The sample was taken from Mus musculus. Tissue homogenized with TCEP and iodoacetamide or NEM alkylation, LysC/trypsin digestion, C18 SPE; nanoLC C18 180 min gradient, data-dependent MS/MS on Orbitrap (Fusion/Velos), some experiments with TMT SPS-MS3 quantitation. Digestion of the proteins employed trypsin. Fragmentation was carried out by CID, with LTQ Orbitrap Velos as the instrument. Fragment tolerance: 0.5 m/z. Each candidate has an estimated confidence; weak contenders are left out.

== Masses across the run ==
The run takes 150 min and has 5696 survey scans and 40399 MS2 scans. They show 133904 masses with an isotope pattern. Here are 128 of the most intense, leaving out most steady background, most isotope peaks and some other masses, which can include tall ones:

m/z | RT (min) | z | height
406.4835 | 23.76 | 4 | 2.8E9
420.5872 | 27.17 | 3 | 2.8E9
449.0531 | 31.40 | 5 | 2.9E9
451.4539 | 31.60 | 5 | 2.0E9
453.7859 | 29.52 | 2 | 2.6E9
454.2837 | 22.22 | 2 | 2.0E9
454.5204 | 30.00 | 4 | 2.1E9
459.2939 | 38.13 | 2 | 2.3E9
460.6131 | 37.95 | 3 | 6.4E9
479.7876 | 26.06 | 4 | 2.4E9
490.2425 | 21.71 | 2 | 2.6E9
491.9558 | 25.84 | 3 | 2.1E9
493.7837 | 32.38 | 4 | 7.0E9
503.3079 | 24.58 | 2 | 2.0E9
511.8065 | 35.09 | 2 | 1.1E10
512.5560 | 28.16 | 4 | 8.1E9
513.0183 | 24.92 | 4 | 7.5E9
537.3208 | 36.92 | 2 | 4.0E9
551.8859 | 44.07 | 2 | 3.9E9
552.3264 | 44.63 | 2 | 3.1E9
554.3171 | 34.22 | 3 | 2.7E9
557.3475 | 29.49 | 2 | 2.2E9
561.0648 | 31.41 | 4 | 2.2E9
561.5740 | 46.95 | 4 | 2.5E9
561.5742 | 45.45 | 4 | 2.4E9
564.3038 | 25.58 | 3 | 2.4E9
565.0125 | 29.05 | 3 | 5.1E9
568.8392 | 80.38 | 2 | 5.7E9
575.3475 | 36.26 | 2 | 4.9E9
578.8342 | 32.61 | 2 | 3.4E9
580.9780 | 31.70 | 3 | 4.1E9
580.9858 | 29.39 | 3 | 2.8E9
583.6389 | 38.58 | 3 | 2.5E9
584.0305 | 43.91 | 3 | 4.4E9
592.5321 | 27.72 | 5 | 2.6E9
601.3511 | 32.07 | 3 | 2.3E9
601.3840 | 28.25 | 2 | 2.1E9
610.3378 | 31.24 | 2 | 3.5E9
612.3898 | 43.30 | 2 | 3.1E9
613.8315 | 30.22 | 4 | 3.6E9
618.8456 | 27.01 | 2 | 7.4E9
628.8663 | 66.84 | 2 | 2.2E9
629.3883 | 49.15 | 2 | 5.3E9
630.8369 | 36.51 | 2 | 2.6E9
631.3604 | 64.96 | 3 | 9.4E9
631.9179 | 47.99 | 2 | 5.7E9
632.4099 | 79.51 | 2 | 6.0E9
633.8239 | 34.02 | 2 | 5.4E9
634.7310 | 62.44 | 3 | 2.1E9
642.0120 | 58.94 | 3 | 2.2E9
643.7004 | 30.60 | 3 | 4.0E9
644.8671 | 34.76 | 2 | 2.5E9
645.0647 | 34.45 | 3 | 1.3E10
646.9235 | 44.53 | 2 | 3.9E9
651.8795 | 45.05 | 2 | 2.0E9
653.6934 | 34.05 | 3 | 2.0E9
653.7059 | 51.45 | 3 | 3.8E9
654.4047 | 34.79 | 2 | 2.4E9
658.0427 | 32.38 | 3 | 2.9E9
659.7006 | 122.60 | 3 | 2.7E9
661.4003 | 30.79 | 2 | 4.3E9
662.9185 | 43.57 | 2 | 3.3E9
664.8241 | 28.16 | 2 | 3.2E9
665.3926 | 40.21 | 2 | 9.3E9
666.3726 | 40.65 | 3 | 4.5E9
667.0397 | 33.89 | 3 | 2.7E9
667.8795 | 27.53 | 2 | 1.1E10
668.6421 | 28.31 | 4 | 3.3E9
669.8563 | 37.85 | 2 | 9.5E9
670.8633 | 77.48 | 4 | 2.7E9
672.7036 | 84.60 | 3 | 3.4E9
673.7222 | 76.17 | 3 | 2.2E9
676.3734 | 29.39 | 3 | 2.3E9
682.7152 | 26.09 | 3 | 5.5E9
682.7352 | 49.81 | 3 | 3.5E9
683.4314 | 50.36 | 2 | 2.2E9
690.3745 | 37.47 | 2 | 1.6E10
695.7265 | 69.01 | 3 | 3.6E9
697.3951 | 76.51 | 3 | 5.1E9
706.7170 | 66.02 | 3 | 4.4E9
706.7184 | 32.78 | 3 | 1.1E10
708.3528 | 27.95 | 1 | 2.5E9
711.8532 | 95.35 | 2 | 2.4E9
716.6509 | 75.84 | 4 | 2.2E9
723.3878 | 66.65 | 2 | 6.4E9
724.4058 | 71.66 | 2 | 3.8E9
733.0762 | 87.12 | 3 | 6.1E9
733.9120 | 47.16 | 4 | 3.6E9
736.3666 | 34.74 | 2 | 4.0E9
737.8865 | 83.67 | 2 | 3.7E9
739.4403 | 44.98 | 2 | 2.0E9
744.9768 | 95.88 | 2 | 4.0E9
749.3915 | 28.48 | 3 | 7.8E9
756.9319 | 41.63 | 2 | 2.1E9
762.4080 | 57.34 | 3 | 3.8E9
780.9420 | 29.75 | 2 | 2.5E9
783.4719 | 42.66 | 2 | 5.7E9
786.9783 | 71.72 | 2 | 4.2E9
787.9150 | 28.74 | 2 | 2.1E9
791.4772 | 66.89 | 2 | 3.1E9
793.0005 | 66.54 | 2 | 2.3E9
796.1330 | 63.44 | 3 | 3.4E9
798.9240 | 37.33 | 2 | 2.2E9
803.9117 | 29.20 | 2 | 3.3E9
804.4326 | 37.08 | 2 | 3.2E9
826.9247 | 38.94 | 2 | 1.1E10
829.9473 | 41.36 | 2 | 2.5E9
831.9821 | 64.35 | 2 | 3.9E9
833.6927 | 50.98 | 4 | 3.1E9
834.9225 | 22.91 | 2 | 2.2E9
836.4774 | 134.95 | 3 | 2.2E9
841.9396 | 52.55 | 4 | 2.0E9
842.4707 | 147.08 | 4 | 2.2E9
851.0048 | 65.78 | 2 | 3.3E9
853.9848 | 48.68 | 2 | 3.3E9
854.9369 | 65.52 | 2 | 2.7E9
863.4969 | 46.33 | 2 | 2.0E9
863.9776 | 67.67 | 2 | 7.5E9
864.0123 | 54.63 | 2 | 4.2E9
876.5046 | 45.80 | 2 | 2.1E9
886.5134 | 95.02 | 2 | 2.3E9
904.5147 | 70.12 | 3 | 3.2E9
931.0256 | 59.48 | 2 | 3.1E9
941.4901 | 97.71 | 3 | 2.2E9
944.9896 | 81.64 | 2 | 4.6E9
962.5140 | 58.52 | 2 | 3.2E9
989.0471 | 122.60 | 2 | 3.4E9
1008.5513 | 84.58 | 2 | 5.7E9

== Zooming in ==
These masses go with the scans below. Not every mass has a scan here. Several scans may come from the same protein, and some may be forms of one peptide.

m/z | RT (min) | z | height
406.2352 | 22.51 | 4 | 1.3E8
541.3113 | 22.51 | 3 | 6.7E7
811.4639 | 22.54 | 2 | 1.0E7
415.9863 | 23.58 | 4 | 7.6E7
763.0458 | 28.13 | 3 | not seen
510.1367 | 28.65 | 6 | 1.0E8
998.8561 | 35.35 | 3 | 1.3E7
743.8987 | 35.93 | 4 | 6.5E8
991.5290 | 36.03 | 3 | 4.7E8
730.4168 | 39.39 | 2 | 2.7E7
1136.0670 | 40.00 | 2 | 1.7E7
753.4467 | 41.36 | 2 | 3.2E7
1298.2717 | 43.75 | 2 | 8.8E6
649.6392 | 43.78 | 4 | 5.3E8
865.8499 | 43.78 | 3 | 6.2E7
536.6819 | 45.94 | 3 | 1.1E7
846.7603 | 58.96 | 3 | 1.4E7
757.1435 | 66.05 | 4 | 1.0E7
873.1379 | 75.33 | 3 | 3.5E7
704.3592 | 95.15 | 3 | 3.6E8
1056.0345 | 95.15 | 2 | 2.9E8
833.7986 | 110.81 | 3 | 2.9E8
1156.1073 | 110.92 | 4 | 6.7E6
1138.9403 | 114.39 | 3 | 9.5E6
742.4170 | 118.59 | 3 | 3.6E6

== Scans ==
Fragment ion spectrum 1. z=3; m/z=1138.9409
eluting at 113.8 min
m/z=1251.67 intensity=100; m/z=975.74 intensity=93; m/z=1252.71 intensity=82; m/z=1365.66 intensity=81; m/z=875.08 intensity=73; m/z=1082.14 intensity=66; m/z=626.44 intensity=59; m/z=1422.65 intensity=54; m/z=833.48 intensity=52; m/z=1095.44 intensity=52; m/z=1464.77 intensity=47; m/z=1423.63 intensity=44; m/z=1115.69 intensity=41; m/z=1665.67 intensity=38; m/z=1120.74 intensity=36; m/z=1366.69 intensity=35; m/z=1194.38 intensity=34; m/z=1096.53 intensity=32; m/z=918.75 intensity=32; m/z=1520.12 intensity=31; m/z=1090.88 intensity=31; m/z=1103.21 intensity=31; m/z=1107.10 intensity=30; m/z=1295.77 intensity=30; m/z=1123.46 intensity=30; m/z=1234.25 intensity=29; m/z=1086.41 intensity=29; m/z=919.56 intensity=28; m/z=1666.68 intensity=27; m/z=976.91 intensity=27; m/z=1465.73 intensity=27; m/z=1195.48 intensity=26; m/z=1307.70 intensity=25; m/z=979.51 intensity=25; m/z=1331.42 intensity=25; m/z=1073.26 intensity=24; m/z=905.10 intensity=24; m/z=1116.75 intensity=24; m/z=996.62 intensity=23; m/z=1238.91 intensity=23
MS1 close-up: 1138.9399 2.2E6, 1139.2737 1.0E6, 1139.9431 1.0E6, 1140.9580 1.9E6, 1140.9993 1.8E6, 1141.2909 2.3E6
Candidate sequences:
#1 [TMT6plex]-GHFYVFDVLDQDGNIVNPSEIQAHLK[TMT6plex] as its M+1 isotope: 98%
Fragment assignments: y3 at 626.44, b5 or b12(2+) at 833.48, y14(2+) at 875.08, b14(2+) at 918.75, b15(2+) or b24(3+) at 975.74, y16(2+) at 996.62, b17-H2O(2+) at 1073.26, b17(2+) at 1082.14, b7 at 1095.44, b7 isotope at 1096.53, b20(2+) at 1238.91, y9 at 1251.67, y9 isotope at 1252.71, b9 at 1307.70, y10 at 1365.66, y10 isotope at 1366.69, b10 at 1422.65, b10 isotope at 1423.63, y11 at 1464.77, y11 isotope at 1465.73, b25(2+) at 1520.12, b12 at 1665.67, b12 isotope at 1666.68

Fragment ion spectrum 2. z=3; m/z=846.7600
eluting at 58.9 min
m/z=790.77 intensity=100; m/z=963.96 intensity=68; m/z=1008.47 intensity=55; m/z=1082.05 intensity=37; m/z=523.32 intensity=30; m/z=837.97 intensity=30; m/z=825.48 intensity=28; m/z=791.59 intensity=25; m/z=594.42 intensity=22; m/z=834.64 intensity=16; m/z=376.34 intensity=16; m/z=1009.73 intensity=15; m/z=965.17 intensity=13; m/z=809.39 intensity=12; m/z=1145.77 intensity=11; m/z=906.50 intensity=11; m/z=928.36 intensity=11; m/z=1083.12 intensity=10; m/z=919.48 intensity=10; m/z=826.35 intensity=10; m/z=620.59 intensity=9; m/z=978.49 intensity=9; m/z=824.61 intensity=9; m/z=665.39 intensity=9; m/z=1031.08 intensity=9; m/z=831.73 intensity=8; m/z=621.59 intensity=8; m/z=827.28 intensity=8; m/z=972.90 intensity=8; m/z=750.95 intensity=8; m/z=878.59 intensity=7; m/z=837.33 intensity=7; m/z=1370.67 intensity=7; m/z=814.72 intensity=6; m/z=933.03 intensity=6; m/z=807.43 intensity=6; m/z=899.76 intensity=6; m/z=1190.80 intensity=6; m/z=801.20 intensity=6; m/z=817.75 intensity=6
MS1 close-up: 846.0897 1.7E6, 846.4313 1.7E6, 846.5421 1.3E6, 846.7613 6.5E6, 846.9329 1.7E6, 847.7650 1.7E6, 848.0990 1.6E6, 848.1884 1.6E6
Candidate sequences:
#1 [TMT6plex]-QYGQTVATYESC[Nethylmaleimide]STAAFK[TMT6plex]: 99%
Fragment assignments: y1 at 376.34, y2 at 523.32, y3 at 594.42, y4 at 665.39, b5 at 807.43, b12-H2O(2+) at 834.64, b6 at 906.50, b14-H2O(2+) at 928.36, b15-H2O(2+) at 963.96, b15(2+) at 972.90, b16(2+) at 1008.47, y16(2+) at 1009.73, b17(2+) at 1082.05, b10 at 1370.67

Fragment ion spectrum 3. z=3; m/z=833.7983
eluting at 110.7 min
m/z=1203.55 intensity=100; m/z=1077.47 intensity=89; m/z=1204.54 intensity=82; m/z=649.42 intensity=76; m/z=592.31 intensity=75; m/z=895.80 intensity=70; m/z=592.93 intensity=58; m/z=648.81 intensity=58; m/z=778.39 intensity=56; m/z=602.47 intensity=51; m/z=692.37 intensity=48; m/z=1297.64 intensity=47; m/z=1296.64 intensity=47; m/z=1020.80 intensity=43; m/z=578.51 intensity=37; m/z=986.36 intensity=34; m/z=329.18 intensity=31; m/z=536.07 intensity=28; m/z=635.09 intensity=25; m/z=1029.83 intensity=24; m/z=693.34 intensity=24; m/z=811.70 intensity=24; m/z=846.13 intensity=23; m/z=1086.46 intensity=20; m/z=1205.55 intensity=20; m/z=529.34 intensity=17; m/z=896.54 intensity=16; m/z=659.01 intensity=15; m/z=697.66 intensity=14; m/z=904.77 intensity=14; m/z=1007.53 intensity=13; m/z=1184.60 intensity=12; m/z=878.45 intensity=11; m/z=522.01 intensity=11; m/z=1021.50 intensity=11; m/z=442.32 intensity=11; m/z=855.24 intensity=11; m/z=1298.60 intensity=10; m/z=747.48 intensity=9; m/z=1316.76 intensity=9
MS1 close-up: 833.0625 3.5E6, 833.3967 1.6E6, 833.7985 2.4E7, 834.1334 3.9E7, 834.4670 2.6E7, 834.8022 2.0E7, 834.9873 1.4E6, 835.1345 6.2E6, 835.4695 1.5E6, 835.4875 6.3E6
Candidate sequences: no confident match

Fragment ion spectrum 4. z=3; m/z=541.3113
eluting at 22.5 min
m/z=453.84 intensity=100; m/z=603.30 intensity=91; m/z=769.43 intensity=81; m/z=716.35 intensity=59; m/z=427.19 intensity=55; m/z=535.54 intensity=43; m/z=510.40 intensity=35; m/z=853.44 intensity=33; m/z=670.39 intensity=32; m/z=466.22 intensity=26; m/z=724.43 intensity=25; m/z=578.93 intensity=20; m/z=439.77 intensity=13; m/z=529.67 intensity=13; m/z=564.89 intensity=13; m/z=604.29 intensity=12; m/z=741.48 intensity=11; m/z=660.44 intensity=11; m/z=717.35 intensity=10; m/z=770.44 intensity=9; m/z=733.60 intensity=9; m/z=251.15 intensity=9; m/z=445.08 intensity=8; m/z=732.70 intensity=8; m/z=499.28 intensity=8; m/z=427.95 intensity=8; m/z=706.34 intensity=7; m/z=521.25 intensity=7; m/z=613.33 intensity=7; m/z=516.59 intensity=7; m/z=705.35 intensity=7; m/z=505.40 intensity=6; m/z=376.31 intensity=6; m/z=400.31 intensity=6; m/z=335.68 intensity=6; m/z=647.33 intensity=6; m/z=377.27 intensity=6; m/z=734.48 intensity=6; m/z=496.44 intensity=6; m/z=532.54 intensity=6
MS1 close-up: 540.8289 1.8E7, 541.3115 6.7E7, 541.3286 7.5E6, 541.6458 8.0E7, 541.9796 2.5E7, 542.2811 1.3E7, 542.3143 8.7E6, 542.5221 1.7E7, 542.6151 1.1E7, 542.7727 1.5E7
Candidate sequences:
#1 [TMT6plex]-VAVNGVHLHYQR: 99%
Fragment assignments: b6-H2O(2+) at 376.31, b2 at 400.31, y6(2+) at 427.19, b7(2+) at 453.84, y3 at 466.22, b3 at 499.28, y8(2+) at 505.40, b8(2+) at 510.40, precursor-H2O(3+) at 535.54, b9(2+) at 578.93, y4 at 603.30, y4 isotope at 604.29, b4 at 613.33, y11(2+) at 647.33, b10(2+) at 660.44, b5 at 670.39, y5 at 716.35, y5 isotope at 717.35, b11(2+) at 724.43, b6 at 769.43, b6 isotope at 770.44, y6 at 853.44

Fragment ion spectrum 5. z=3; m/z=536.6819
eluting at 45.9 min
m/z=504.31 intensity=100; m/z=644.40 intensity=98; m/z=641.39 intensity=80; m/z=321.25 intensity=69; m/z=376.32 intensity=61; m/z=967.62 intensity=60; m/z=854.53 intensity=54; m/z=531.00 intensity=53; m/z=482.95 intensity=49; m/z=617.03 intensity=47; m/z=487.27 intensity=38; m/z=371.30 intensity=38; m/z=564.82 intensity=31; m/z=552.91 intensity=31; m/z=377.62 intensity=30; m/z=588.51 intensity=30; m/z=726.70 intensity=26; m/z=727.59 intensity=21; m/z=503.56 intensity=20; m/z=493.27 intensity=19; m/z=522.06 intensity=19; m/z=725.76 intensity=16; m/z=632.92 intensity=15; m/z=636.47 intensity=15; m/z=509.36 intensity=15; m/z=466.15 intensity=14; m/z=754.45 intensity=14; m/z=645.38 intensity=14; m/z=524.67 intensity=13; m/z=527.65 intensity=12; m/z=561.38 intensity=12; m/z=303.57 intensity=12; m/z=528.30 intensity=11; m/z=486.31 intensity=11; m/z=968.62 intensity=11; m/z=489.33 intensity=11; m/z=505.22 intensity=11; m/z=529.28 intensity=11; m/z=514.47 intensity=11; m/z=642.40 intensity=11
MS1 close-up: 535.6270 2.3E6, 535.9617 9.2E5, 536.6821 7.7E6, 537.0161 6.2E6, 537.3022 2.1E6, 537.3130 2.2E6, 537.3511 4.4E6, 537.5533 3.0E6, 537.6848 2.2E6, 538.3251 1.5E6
Candidate sequences:
#1 [TMT6plex]-STLIPILHQK[TMT6plex]: 99%
Fragment assignments: y3(2+) at 321.25, b5(2+) at 371.30, y1 at 376.32, y6(2+) at 482.95, y2-H2O at 486.31, y2 at 504.31, y2 isotope at 505.22, precursor-H2O(3+) at 531.00, b8(2+) at 552.91, b9(2+) at 617.03, y3 at 641.39, y3 isotope at 642.40, b4 at 644.40, b4 isotope at 645.38, y4 at 754.45, b6 at 854.53, b7 at 967.62, b7 isotope at 968.62

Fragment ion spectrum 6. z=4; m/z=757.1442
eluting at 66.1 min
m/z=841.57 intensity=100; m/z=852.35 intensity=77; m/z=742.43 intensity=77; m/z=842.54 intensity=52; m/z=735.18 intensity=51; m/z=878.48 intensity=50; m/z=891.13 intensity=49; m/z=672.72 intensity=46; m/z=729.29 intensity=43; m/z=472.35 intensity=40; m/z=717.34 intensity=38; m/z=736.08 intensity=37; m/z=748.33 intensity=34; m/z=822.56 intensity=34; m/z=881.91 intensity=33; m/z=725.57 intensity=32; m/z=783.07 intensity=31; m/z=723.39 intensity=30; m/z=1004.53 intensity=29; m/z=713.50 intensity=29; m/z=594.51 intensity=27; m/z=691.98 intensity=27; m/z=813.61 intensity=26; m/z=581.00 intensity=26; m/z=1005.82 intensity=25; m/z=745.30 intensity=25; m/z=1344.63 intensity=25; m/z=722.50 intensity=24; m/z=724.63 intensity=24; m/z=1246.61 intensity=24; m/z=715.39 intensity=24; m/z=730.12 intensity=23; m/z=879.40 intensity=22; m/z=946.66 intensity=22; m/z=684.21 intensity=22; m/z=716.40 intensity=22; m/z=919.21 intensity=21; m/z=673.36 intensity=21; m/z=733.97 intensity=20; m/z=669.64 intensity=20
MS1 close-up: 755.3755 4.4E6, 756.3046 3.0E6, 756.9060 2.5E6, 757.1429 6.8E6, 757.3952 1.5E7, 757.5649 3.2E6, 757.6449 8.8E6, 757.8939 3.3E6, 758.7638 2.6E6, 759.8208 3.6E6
Candidate sequences:
#1 [TMT6plex]-AVSGPAEYLQHSIVPTMHYQDSLPR: 99%
Fragment assignments: y4 at 472.35, y15(3+) at 594.51, b11(2+) at 691.98, y12-H2O(2+) at 713.50, y6 at 715.39, y12(2+) at 722.50, y18(3+) at 729.29, b12(2+) at 735.18, b13-H2O(2+) at 783.07, y14-H2O(2+) or a7 at 813.61, y14(2+) at 822.56, b7 or b14(2+) at 841.57, b21(3+) at 852.35, y7 at 878.48, y7 isotope at 879.40, y15(2+) at 891.13, b23(3+) at 919.21, b8 at 1004.53, y11 at 1344.63

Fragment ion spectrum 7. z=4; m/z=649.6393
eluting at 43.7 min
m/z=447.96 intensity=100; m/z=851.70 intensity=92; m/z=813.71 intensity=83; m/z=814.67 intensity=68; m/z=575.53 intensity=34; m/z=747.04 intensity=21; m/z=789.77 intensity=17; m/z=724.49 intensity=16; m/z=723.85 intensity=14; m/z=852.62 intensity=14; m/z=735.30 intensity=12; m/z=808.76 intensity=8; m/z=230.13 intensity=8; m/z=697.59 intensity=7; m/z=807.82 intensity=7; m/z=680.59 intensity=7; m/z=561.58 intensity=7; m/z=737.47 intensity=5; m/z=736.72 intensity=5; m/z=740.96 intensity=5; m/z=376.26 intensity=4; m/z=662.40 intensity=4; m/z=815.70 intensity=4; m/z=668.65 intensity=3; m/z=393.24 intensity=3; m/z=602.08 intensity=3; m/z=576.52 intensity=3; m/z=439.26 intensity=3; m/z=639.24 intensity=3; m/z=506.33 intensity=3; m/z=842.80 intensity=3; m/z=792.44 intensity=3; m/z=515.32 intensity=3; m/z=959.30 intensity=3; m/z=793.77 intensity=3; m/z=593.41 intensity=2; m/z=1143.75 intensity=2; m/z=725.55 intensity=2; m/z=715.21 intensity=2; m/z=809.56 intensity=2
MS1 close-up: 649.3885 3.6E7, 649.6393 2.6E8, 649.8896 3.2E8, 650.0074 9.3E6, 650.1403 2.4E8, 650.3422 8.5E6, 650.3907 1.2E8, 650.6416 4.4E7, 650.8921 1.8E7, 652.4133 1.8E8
Candidate sequences:
#1 [TMT6plex]-YLSAQK[TMT6plex]PLLNDSQFRK[TMT6plex]: 99%
Fragment assignments: y1 at 376.26, b1 at 393.24, y5(2+) at 447.96, b2 at 506.33, y2-NH3 at 515.32, b6(2+) at 575.53, b3 at 593.41, y13(3+) at 668.65, b8(2+) at 680.59, y14(3+) at 697.59, y10(2+) at 723.85, b5 at 792.44, b11(2+) at 851.70, b13(2+) at 959.30

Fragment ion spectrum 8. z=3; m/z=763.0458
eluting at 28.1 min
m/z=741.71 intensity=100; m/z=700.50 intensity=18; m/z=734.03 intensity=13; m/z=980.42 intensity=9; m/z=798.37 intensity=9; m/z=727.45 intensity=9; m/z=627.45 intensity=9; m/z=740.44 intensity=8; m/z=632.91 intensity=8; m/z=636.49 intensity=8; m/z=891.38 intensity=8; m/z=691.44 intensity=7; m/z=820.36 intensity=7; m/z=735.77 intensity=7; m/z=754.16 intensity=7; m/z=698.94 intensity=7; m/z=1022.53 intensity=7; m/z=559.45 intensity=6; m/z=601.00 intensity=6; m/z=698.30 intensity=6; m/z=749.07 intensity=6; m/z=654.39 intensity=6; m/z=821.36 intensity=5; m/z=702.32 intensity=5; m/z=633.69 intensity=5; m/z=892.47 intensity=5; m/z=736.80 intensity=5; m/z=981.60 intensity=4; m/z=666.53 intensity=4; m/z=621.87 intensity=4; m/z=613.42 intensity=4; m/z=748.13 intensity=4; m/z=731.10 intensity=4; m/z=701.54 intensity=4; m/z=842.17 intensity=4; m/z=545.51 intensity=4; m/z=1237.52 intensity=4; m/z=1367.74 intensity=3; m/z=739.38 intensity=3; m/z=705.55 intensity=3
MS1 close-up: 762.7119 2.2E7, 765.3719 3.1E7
Candidate sequences:
#1 [TMT6plex]-HSVGELQHM[Oxidation]MAEC[Nethylmaleimide]SK[TMT6plex] as its M+1 isotope: 98%
Fragment assignments: b9(2+) at 632.91, y3 at 691.44, b10(2+) at 698.30, b11(2+) at 734.03, b5 at 739.38, b12(2+) at 798.37, y4 at 820.36, y5 at 891.38, y5 isotope at 892.47, b7 at 980.42, b7 isotope at 981.60, y6 at 1022.53

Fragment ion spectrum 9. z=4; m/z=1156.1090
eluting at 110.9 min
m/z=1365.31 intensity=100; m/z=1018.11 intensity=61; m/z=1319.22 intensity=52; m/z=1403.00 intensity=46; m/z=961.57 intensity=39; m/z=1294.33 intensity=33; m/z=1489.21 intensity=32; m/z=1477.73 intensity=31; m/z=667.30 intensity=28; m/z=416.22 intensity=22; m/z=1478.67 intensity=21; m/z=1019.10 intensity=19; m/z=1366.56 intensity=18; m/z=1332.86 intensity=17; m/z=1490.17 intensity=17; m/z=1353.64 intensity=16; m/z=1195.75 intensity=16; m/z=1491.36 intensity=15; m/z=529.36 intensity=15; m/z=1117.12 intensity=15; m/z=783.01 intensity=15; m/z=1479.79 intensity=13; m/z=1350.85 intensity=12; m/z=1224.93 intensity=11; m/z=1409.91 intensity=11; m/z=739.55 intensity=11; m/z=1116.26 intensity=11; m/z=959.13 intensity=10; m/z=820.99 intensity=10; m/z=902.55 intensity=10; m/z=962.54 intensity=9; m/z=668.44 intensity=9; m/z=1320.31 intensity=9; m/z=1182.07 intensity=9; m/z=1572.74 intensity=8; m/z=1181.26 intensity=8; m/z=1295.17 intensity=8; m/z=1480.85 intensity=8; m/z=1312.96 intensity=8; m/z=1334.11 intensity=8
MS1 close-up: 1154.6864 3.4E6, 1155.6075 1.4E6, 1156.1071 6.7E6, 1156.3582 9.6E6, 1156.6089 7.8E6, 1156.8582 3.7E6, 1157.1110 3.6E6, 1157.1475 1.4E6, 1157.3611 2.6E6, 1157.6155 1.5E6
Candidate sequences:
#1 [TMT6plex]-ADLPPPEEEK[TMT6plex]VEEIPEEWELYYPQK[TMT6plex]LDLEYSR: 99%
Fragment assignments: b2 at 416.22, b3 at 529.36, y5 at 667.30, y5 isotope at 668.44, y10(2+) at 739.55, b10(2+) at 783.01, y11(2+) at 820.99, y12(2+) at 902.55, y13(2+) at 959.13, b13(2+) at 961.57, b14(2+) at 1018.11, y16(2+) at 1181.26, y24(3+) at 1182.07, b17(2+) at 1195.75, y18(2+) at 1294.33, b27(3+) at 1319.22, y28(3+) at 1332.86, y19(2+) at 1350.85, b19(2+) at 1353.64, y29(3+) at 1365.31, y30(3+) at 1403.00, b20(2+) at 1409.91, y10 at 1477.73, y10 isotope at 1478.67, b22(2+) at 1572.74

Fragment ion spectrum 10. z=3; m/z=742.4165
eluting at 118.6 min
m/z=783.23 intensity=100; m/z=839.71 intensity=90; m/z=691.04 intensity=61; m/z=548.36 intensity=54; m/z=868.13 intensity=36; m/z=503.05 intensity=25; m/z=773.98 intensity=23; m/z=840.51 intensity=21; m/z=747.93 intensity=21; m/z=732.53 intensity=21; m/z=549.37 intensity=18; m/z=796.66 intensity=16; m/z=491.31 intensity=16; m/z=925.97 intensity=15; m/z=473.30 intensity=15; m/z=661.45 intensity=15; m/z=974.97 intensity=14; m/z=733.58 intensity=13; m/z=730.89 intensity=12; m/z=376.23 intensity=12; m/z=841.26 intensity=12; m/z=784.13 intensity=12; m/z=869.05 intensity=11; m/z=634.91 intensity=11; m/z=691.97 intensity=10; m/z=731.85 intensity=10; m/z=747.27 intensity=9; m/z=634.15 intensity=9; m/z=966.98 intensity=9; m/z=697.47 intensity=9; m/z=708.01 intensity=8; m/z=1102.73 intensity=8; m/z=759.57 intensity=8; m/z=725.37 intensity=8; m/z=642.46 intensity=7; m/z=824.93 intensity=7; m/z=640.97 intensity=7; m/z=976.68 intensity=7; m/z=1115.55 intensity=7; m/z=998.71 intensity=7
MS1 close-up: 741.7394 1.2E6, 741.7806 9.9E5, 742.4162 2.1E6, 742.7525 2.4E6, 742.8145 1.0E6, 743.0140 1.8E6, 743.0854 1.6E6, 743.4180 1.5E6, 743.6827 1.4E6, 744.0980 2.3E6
Candidate sequences:
#1 [TMT6plex]-C[Nethylmaleimide]IEPELNNLIALGDK[TMT6plex]: 90%
Fragment assignments: y1 at 376.23, y2-H2O at 473.30, y2 at 491.31, y3 at 548.36, y3 isotope at 549.37, y4 at 661.45, b9(2+) at 691.04, y5 at 732.53, b11-H2O(2+) at 773.98, b11(2+) at 783.23, b12(2+) at 839.71, b13(2+) at 868.13, b14(2+) at 925.97

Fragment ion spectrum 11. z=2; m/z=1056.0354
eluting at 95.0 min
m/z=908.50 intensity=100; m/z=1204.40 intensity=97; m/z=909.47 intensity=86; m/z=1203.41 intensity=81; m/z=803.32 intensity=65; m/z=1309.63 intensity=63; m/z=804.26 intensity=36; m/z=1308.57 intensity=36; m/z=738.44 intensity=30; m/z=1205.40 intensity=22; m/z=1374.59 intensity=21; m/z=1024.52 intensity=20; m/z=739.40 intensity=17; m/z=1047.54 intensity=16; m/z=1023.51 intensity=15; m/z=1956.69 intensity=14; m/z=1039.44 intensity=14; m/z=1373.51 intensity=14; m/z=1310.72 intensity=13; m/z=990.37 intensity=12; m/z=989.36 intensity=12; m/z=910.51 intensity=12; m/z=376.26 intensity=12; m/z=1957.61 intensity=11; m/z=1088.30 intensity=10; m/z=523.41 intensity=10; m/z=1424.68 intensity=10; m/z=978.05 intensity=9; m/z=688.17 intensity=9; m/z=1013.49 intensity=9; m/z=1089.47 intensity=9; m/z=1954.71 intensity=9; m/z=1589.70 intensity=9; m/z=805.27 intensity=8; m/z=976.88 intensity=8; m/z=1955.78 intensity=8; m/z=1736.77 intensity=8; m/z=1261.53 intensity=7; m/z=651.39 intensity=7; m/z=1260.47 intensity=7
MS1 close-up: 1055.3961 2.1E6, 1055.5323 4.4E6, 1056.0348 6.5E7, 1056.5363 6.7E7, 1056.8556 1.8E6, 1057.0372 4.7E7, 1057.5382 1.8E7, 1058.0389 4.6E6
Candidate sequences:
#1 [TMT6plex]-TC[Nethylmaleimide]EDWVDGISQFK[TMT6plex]: 99%
Fragment assignments: y1 at 376.26, y2 at 523.41, y3 at 651.39, b3 at 688.17, y4 at 738.44, y4 isotope at 739.40, b4 at 803.32, b4 isotope at 804.26, y6 at 908.50, b5 at 989.36, y7 at 1023.51, b6 at 1088.30, b6 isotope at 1089.47, b7 at 1203.41, b8 at 1260.47, y9 at 1308.57, b9 at 1373.51

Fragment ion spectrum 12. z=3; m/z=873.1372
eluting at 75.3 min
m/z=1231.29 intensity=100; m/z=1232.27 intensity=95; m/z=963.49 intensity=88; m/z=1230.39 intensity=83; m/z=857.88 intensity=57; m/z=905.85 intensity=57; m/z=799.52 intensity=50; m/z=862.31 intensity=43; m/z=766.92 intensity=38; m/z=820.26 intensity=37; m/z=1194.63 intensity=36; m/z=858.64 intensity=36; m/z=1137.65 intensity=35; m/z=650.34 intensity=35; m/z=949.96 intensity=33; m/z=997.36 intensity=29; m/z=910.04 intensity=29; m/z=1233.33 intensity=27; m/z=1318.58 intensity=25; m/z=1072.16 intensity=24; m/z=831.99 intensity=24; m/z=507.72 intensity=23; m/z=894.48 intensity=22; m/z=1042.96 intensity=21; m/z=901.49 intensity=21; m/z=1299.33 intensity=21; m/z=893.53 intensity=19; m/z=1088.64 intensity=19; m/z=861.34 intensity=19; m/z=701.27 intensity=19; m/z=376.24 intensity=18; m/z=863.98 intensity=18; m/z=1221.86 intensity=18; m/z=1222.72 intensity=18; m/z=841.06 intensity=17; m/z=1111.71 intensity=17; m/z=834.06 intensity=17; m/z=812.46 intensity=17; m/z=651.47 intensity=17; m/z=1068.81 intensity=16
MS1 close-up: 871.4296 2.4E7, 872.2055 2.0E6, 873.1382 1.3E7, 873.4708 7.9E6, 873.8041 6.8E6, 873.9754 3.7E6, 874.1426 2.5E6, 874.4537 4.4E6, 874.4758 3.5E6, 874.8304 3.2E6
Candidate sequences:
#1 [TMT6plex]-NC[Nethylmaleimide]FLC[Nethylmaleimide]ATVTTERPVQVK[TMT6plex]: 90%
Fragment assignments: y1 at 376.24, b10(2+) at 766.92, y5 at 799.52, b11(2+) or b4 at 831.99, y13(2+) at 893.53, b12(2+) at 910.04, y14(2+) at 949.96, b15(2+) at 1072.16, y16(2+) at 1137.65

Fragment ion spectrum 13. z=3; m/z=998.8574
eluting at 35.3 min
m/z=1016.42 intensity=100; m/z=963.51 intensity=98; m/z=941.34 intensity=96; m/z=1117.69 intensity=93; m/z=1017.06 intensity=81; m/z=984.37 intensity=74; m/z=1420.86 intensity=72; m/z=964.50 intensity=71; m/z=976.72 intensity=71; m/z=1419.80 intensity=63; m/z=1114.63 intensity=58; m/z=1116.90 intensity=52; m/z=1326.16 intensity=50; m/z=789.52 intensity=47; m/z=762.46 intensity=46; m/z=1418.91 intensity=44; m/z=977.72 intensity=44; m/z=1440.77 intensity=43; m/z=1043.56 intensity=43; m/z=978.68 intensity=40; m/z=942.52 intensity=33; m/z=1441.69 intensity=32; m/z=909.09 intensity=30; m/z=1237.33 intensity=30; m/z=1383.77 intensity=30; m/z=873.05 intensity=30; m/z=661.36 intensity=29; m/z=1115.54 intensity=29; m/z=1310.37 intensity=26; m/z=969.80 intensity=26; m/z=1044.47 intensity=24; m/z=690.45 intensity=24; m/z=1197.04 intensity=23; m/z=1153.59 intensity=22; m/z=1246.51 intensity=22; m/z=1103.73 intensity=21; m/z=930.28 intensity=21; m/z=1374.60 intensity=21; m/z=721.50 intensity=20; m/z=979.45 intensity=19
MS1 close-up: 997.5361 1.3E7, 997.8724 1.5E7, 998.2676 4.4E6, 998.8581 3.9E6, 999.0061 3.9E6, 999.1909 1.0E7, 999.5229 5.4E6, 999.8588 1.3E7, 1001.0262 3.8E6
Candidate sequences:
#1 [TMT6plex]-DSTQTPAIAPQSQPAATDSSVSVQK[TMT6plex] with a sodium ion in place of a proton (+21.982 Da); the site is not settled: 40%
#2 something unlisted: 60%
Fragment assignments: b4 at 661.36, y4 at 690.45, b5 at 762.46, y5 at 789.52, y16(2+) at 941.34, y7 at 963.51, y7 isotope at 964.50, y17(2+) at 976.72, b18(2+) at 1016.42, b8 at 1043.56, b8 isotope at 1044.47, b20(2+) at 1103.73, b9 at 1114.63, b9 isotope at 1115.54, y20(2+) at 1116.90, b22(2+) at 1197.04, b23-H2O(2+) at 1237.33, b23(2+) at 1246.51, b24(2+) at 1310.37, y24(2+) at 1326.16, y12 at 1440.77, y12 isotope at 1441.69

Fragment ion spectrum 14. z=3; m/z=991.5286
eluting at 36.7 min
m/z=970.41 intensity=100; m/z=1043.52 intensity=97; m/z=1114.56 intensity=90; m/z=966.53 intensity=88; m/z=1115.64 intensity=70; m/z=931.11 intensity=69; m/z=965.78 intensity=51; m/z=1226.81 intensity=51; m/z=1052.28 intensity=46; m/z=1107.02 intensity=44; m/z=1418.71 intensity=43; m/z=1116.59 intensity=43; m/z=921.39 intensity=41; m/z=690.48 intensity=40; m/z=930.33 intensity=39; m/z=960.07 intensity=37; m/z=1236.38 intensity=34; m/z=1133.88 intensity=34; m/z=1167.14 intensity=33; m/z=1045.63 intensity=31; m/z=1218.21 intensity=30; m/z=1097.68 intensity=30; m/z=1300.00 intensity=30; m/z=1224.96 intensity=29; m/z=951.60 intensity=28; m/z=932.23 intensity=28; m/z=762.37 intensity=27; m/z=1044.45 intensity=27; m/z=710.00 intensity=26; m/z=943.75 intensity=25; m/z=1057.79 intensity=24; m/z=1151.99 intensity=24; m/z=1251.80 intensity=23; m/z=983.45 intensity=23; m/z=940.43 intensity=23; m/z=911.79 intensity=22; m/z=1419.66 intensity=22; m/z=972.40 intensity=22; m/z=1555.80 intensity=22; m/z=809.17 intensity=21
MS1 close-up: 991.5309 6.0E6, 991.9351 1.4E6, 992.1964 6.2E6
Candidate sequences:
#1 [TMT6plex]-DSTQTPAIAPQSQPAATDSSVSVQK[TMT6plex]: 90%
Fragment assignments: y4 at 690.48, y12(2+) at 710.00, b5 at 762.37, y16(2+) or b7 at 930.33, y17(2+) at 965.78, b8 at 1043.52, b8 isotope at 1044.45, y19(2+) at 1057.79, b9 at 1114.56, b9 isotope at 1115.64, y12 at 1418.71, y12 isotope at 1419.66

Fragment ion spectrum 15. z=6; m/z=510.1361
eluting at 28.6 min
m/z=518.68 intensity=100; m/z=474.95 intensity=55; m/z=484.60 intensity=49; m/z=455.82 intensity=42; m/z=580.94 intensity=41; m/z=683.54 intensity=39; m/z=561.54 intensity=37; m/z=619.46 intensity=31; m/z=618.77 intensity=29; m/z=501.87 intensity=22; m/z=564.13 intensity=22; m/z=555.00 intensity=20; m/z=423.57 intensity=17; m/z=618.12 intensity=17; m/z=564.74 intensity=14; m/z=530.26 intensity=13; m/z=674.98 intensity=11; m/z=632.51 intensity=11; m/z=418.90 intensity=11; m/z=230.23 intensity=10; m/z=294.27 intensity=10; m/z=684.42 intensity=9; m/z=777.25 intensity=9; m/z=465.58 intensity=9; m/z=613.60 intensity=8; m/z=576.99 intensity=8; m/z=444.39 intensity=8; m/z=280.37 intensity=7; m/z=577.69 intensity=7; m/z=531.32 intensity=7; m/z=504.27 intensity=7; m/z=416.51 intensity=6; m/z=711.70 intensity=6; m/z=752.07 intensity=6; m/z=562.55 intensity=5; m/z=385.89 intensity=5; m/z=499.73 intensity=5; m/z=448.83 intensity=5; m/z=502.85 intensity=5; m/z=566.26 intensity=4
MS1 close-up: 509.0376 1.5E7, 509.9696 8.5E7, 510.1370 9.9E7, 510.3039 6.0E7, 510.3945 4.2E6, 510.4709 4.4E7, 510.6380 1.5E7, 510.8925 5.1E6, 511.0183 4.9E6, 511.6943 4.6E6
Candidate sequences:
#1 [TMT6plex]-K[TMT6plex]PIK[TMT6plex]VPAMHEDSFK[TMT6plex]PSGNR as its M+1 isotope: 98%
Fragment assignments: b1(2+) at 294.27, y6(2+) at 444.39, y11(3+) at 501.87, y5 at 530.26, y8(2+) at 561.54, b9(3+) at 564.13, y9(2+) at 618.77, y10(2+) at 683.54, b7(2+) at 711.70, y11(2+) at 752.07, b8(2+) at 777.25

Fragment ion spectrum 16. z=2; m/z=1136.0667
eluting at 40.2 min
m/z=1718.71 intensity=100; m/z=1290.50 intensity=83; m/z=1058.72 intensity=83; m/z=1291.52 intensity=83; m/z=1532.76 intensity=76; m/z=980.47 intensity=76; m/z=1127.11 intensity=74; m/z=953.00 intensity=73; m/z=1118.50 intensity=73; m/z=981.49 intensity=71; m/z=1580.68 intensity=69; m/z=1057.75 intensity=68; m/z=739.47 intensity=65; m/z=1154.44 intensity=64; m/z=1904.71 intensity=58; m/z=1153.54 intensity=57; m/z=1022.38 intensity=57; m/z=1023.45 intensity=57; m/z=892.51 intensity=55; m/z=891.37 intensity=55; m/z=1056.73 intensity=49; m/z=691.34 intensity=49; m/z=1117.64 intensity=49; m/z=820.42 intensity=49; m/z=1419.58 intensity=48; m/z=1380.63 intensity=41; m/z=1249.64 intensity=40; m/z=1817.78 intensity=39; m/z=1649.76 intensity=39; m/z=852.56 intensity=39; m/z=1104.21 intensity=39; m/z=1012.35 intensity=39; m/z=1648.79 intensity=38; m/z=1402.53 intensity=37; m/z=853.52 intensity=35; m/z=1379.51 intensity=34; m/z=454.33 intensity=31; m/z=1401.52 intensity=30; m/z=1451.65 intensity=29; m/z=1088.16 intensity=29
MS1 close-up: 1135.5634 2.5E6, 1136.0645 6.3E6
Candidate sequences:
#1 [TMT6plex]-HSVGELQ[Deamidated]HMMAEC[Nethylmaleimide]SK[TMT6plex]: 90%
Fragment assignments: b2 at 454.33, y3 at 691.34, b5 at 739.47, y4 at 820.42, b6 at 852.56, y5 at 891.37, y14(2+) at 953.00, y6 at 1022.38, b8 at 1118.50, precursor-H2O(2+) at 1127.11, y7 at 1153.54, b9 at 1249.64, y8 at 1290.50, y8 isotope at 1291.52, b10 at 1380.63, y9-H2O at 1401.52, y9 at 1419.58, b11 at 1451.65, y10 at 1532.76, b12 at 1580.68, y12 at 1718.71, y13 at 1817.78, y14 at 1904.71

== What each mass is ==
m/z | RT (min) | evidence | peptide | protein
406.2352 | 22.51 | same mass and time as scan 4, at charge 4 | [TMT6plex]-VAVNGVHLHYQR | Bphl
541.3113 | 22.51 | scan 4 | [TMT6plex]-VAVNGVHLHYQR | Bphl
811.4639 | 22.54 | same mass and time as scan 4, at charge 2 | [TMT6plex]-VAVNGVHLHYQR | Bphl
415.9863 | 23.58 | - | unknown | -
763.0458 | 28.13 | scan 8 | [TMT6plex]-HSVGELQHM[Oxidation]MAEC[Nethylmaleimide]SK[TMT6plex] as its M+1 isotope | Cpt2
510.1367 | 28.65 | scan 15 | [TMT6plex]-K[TMT6plex]PIK[TMT6plex]VPAMHEDSFK[TMT6plex]PSGNR as its M+1 isotope | Ecsit
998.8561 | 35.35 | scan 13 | [TMT6plex]-DSTQTPAIAPQSQPAATDSSVSVQK[TMT6plex] with a sodium ion in place of a proton (+21.982 Da); the site is not settled (only a guess) | Cpt2, if the peptide is right
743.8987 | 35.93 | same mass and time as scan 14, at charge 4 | [TMT6plex]-DSTQTPAIAPQSQPAATDSSVSVQK[TMT6plex] | Cpt2
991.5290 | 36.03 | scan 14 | [TMT6plex]-DSTQTPAIAPQSQPAATDSSVSVQK[TMT6plex] | Cpt2
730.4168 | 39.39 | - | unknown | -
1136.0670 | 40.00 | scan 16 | [TMT6plex]-HSVGELQ[Deamidated]HMMAEC[Nethylmaleimide]SK[TMT6plex] | Cpt2
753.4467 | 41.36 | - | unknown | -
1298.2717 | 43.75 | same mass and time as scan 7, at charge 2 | [TMT6plex]-YLSAQK[TMT6plex]PLLNDSQFRK[TMT6plex] | Cpt2
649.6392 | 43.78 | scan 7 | [TMT6plex]-YLSAQK[TMT6plex]PLLNDSQFRK[TMT6plex] | Cpt2
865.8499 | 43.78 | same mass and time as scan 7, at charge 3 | [TMT6plex]-YLSAQK[TMT6plex]PLLNDSQFRK[TMT6plex] | Cpt2
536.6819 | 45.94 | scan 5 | [TMT6plex]-STLIPILHQK[TMT6plex] | Pds5a
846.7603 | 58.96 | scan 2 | [TMT6plex]-QYGQTVATYESC[Nethylmaleimide]STAAFK[TMT6plex] | Cpt2
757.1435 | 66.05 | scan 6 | [TMT6plex]-AVSGPAEYLQHSIVPTMHYQDSLPR | Cpt2
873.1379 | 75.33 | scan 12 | [TMT6plex]-NC[Nethylmaleimide]FLC[Nethylmaleimide]ATVTTERPVQVK[TMT6plex] | Exoc1
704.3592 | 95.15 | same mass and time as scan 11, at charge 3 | [TMT6plex]-TC[Nethylmaleimide]EDWVDGISQFK[TMT6plex] | Bphl
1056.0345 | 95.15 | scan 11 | [TMT6plex]-TC[Nethylmaleimide]EDWVDGISQFK[TMT6plex] | Bphl
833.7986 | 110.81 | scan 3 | unknown | -
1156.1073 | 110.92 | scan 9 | [TMT6plex]-ADLPPPEEEK[TMT6plex]VEEIPEEWELYYPQK[TMT6plex]LDLEYSR | Ecsit
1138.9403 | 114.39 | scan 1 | [TMT6plex]-GHFYVFDVLDQDGNIVNPSEIQAHLK[TMT6plex] as its M+1 isotope | Cpt2
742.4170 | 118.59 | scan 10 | [TMT6plex]-C[Nethylmaleimide]IEPELNNLIALGDK[TMT6plex] | Exoc1

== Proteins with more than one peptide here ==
- Scans 1, 2, 6, 7, 8, 14 and 16: 6 peptides of Carnitine O-palmitoyltransferase 2, mitochondrial (Cpt2, P52825). These scans cover residues 27-51, 64-79, 249-274, 390-414, 478-495 and 523-537 of its 658 residues. Scan 13 may belong here too.
- Scans 4 and 11: 2 peptides of Serine hydrolase BPHL (Bphl, Q8R164). These scans cover residues 44-55 and 205-217 of its 291 residues.
- Scans 9 and 15: 2 peptides of Evolutionarily conserved signaling intermediate in Toll pathway, mitochondrial (Ecsit, A0A0R4J174). These scans cover residues 64-82 and 307-338 of its 435 residues.
- Scans 10 and 12: 2 peptides of Exocyst complex component 1 (Exoc1, Q8R3S6). These scans cover residues 35-51 and 589-603 of its 894 residues.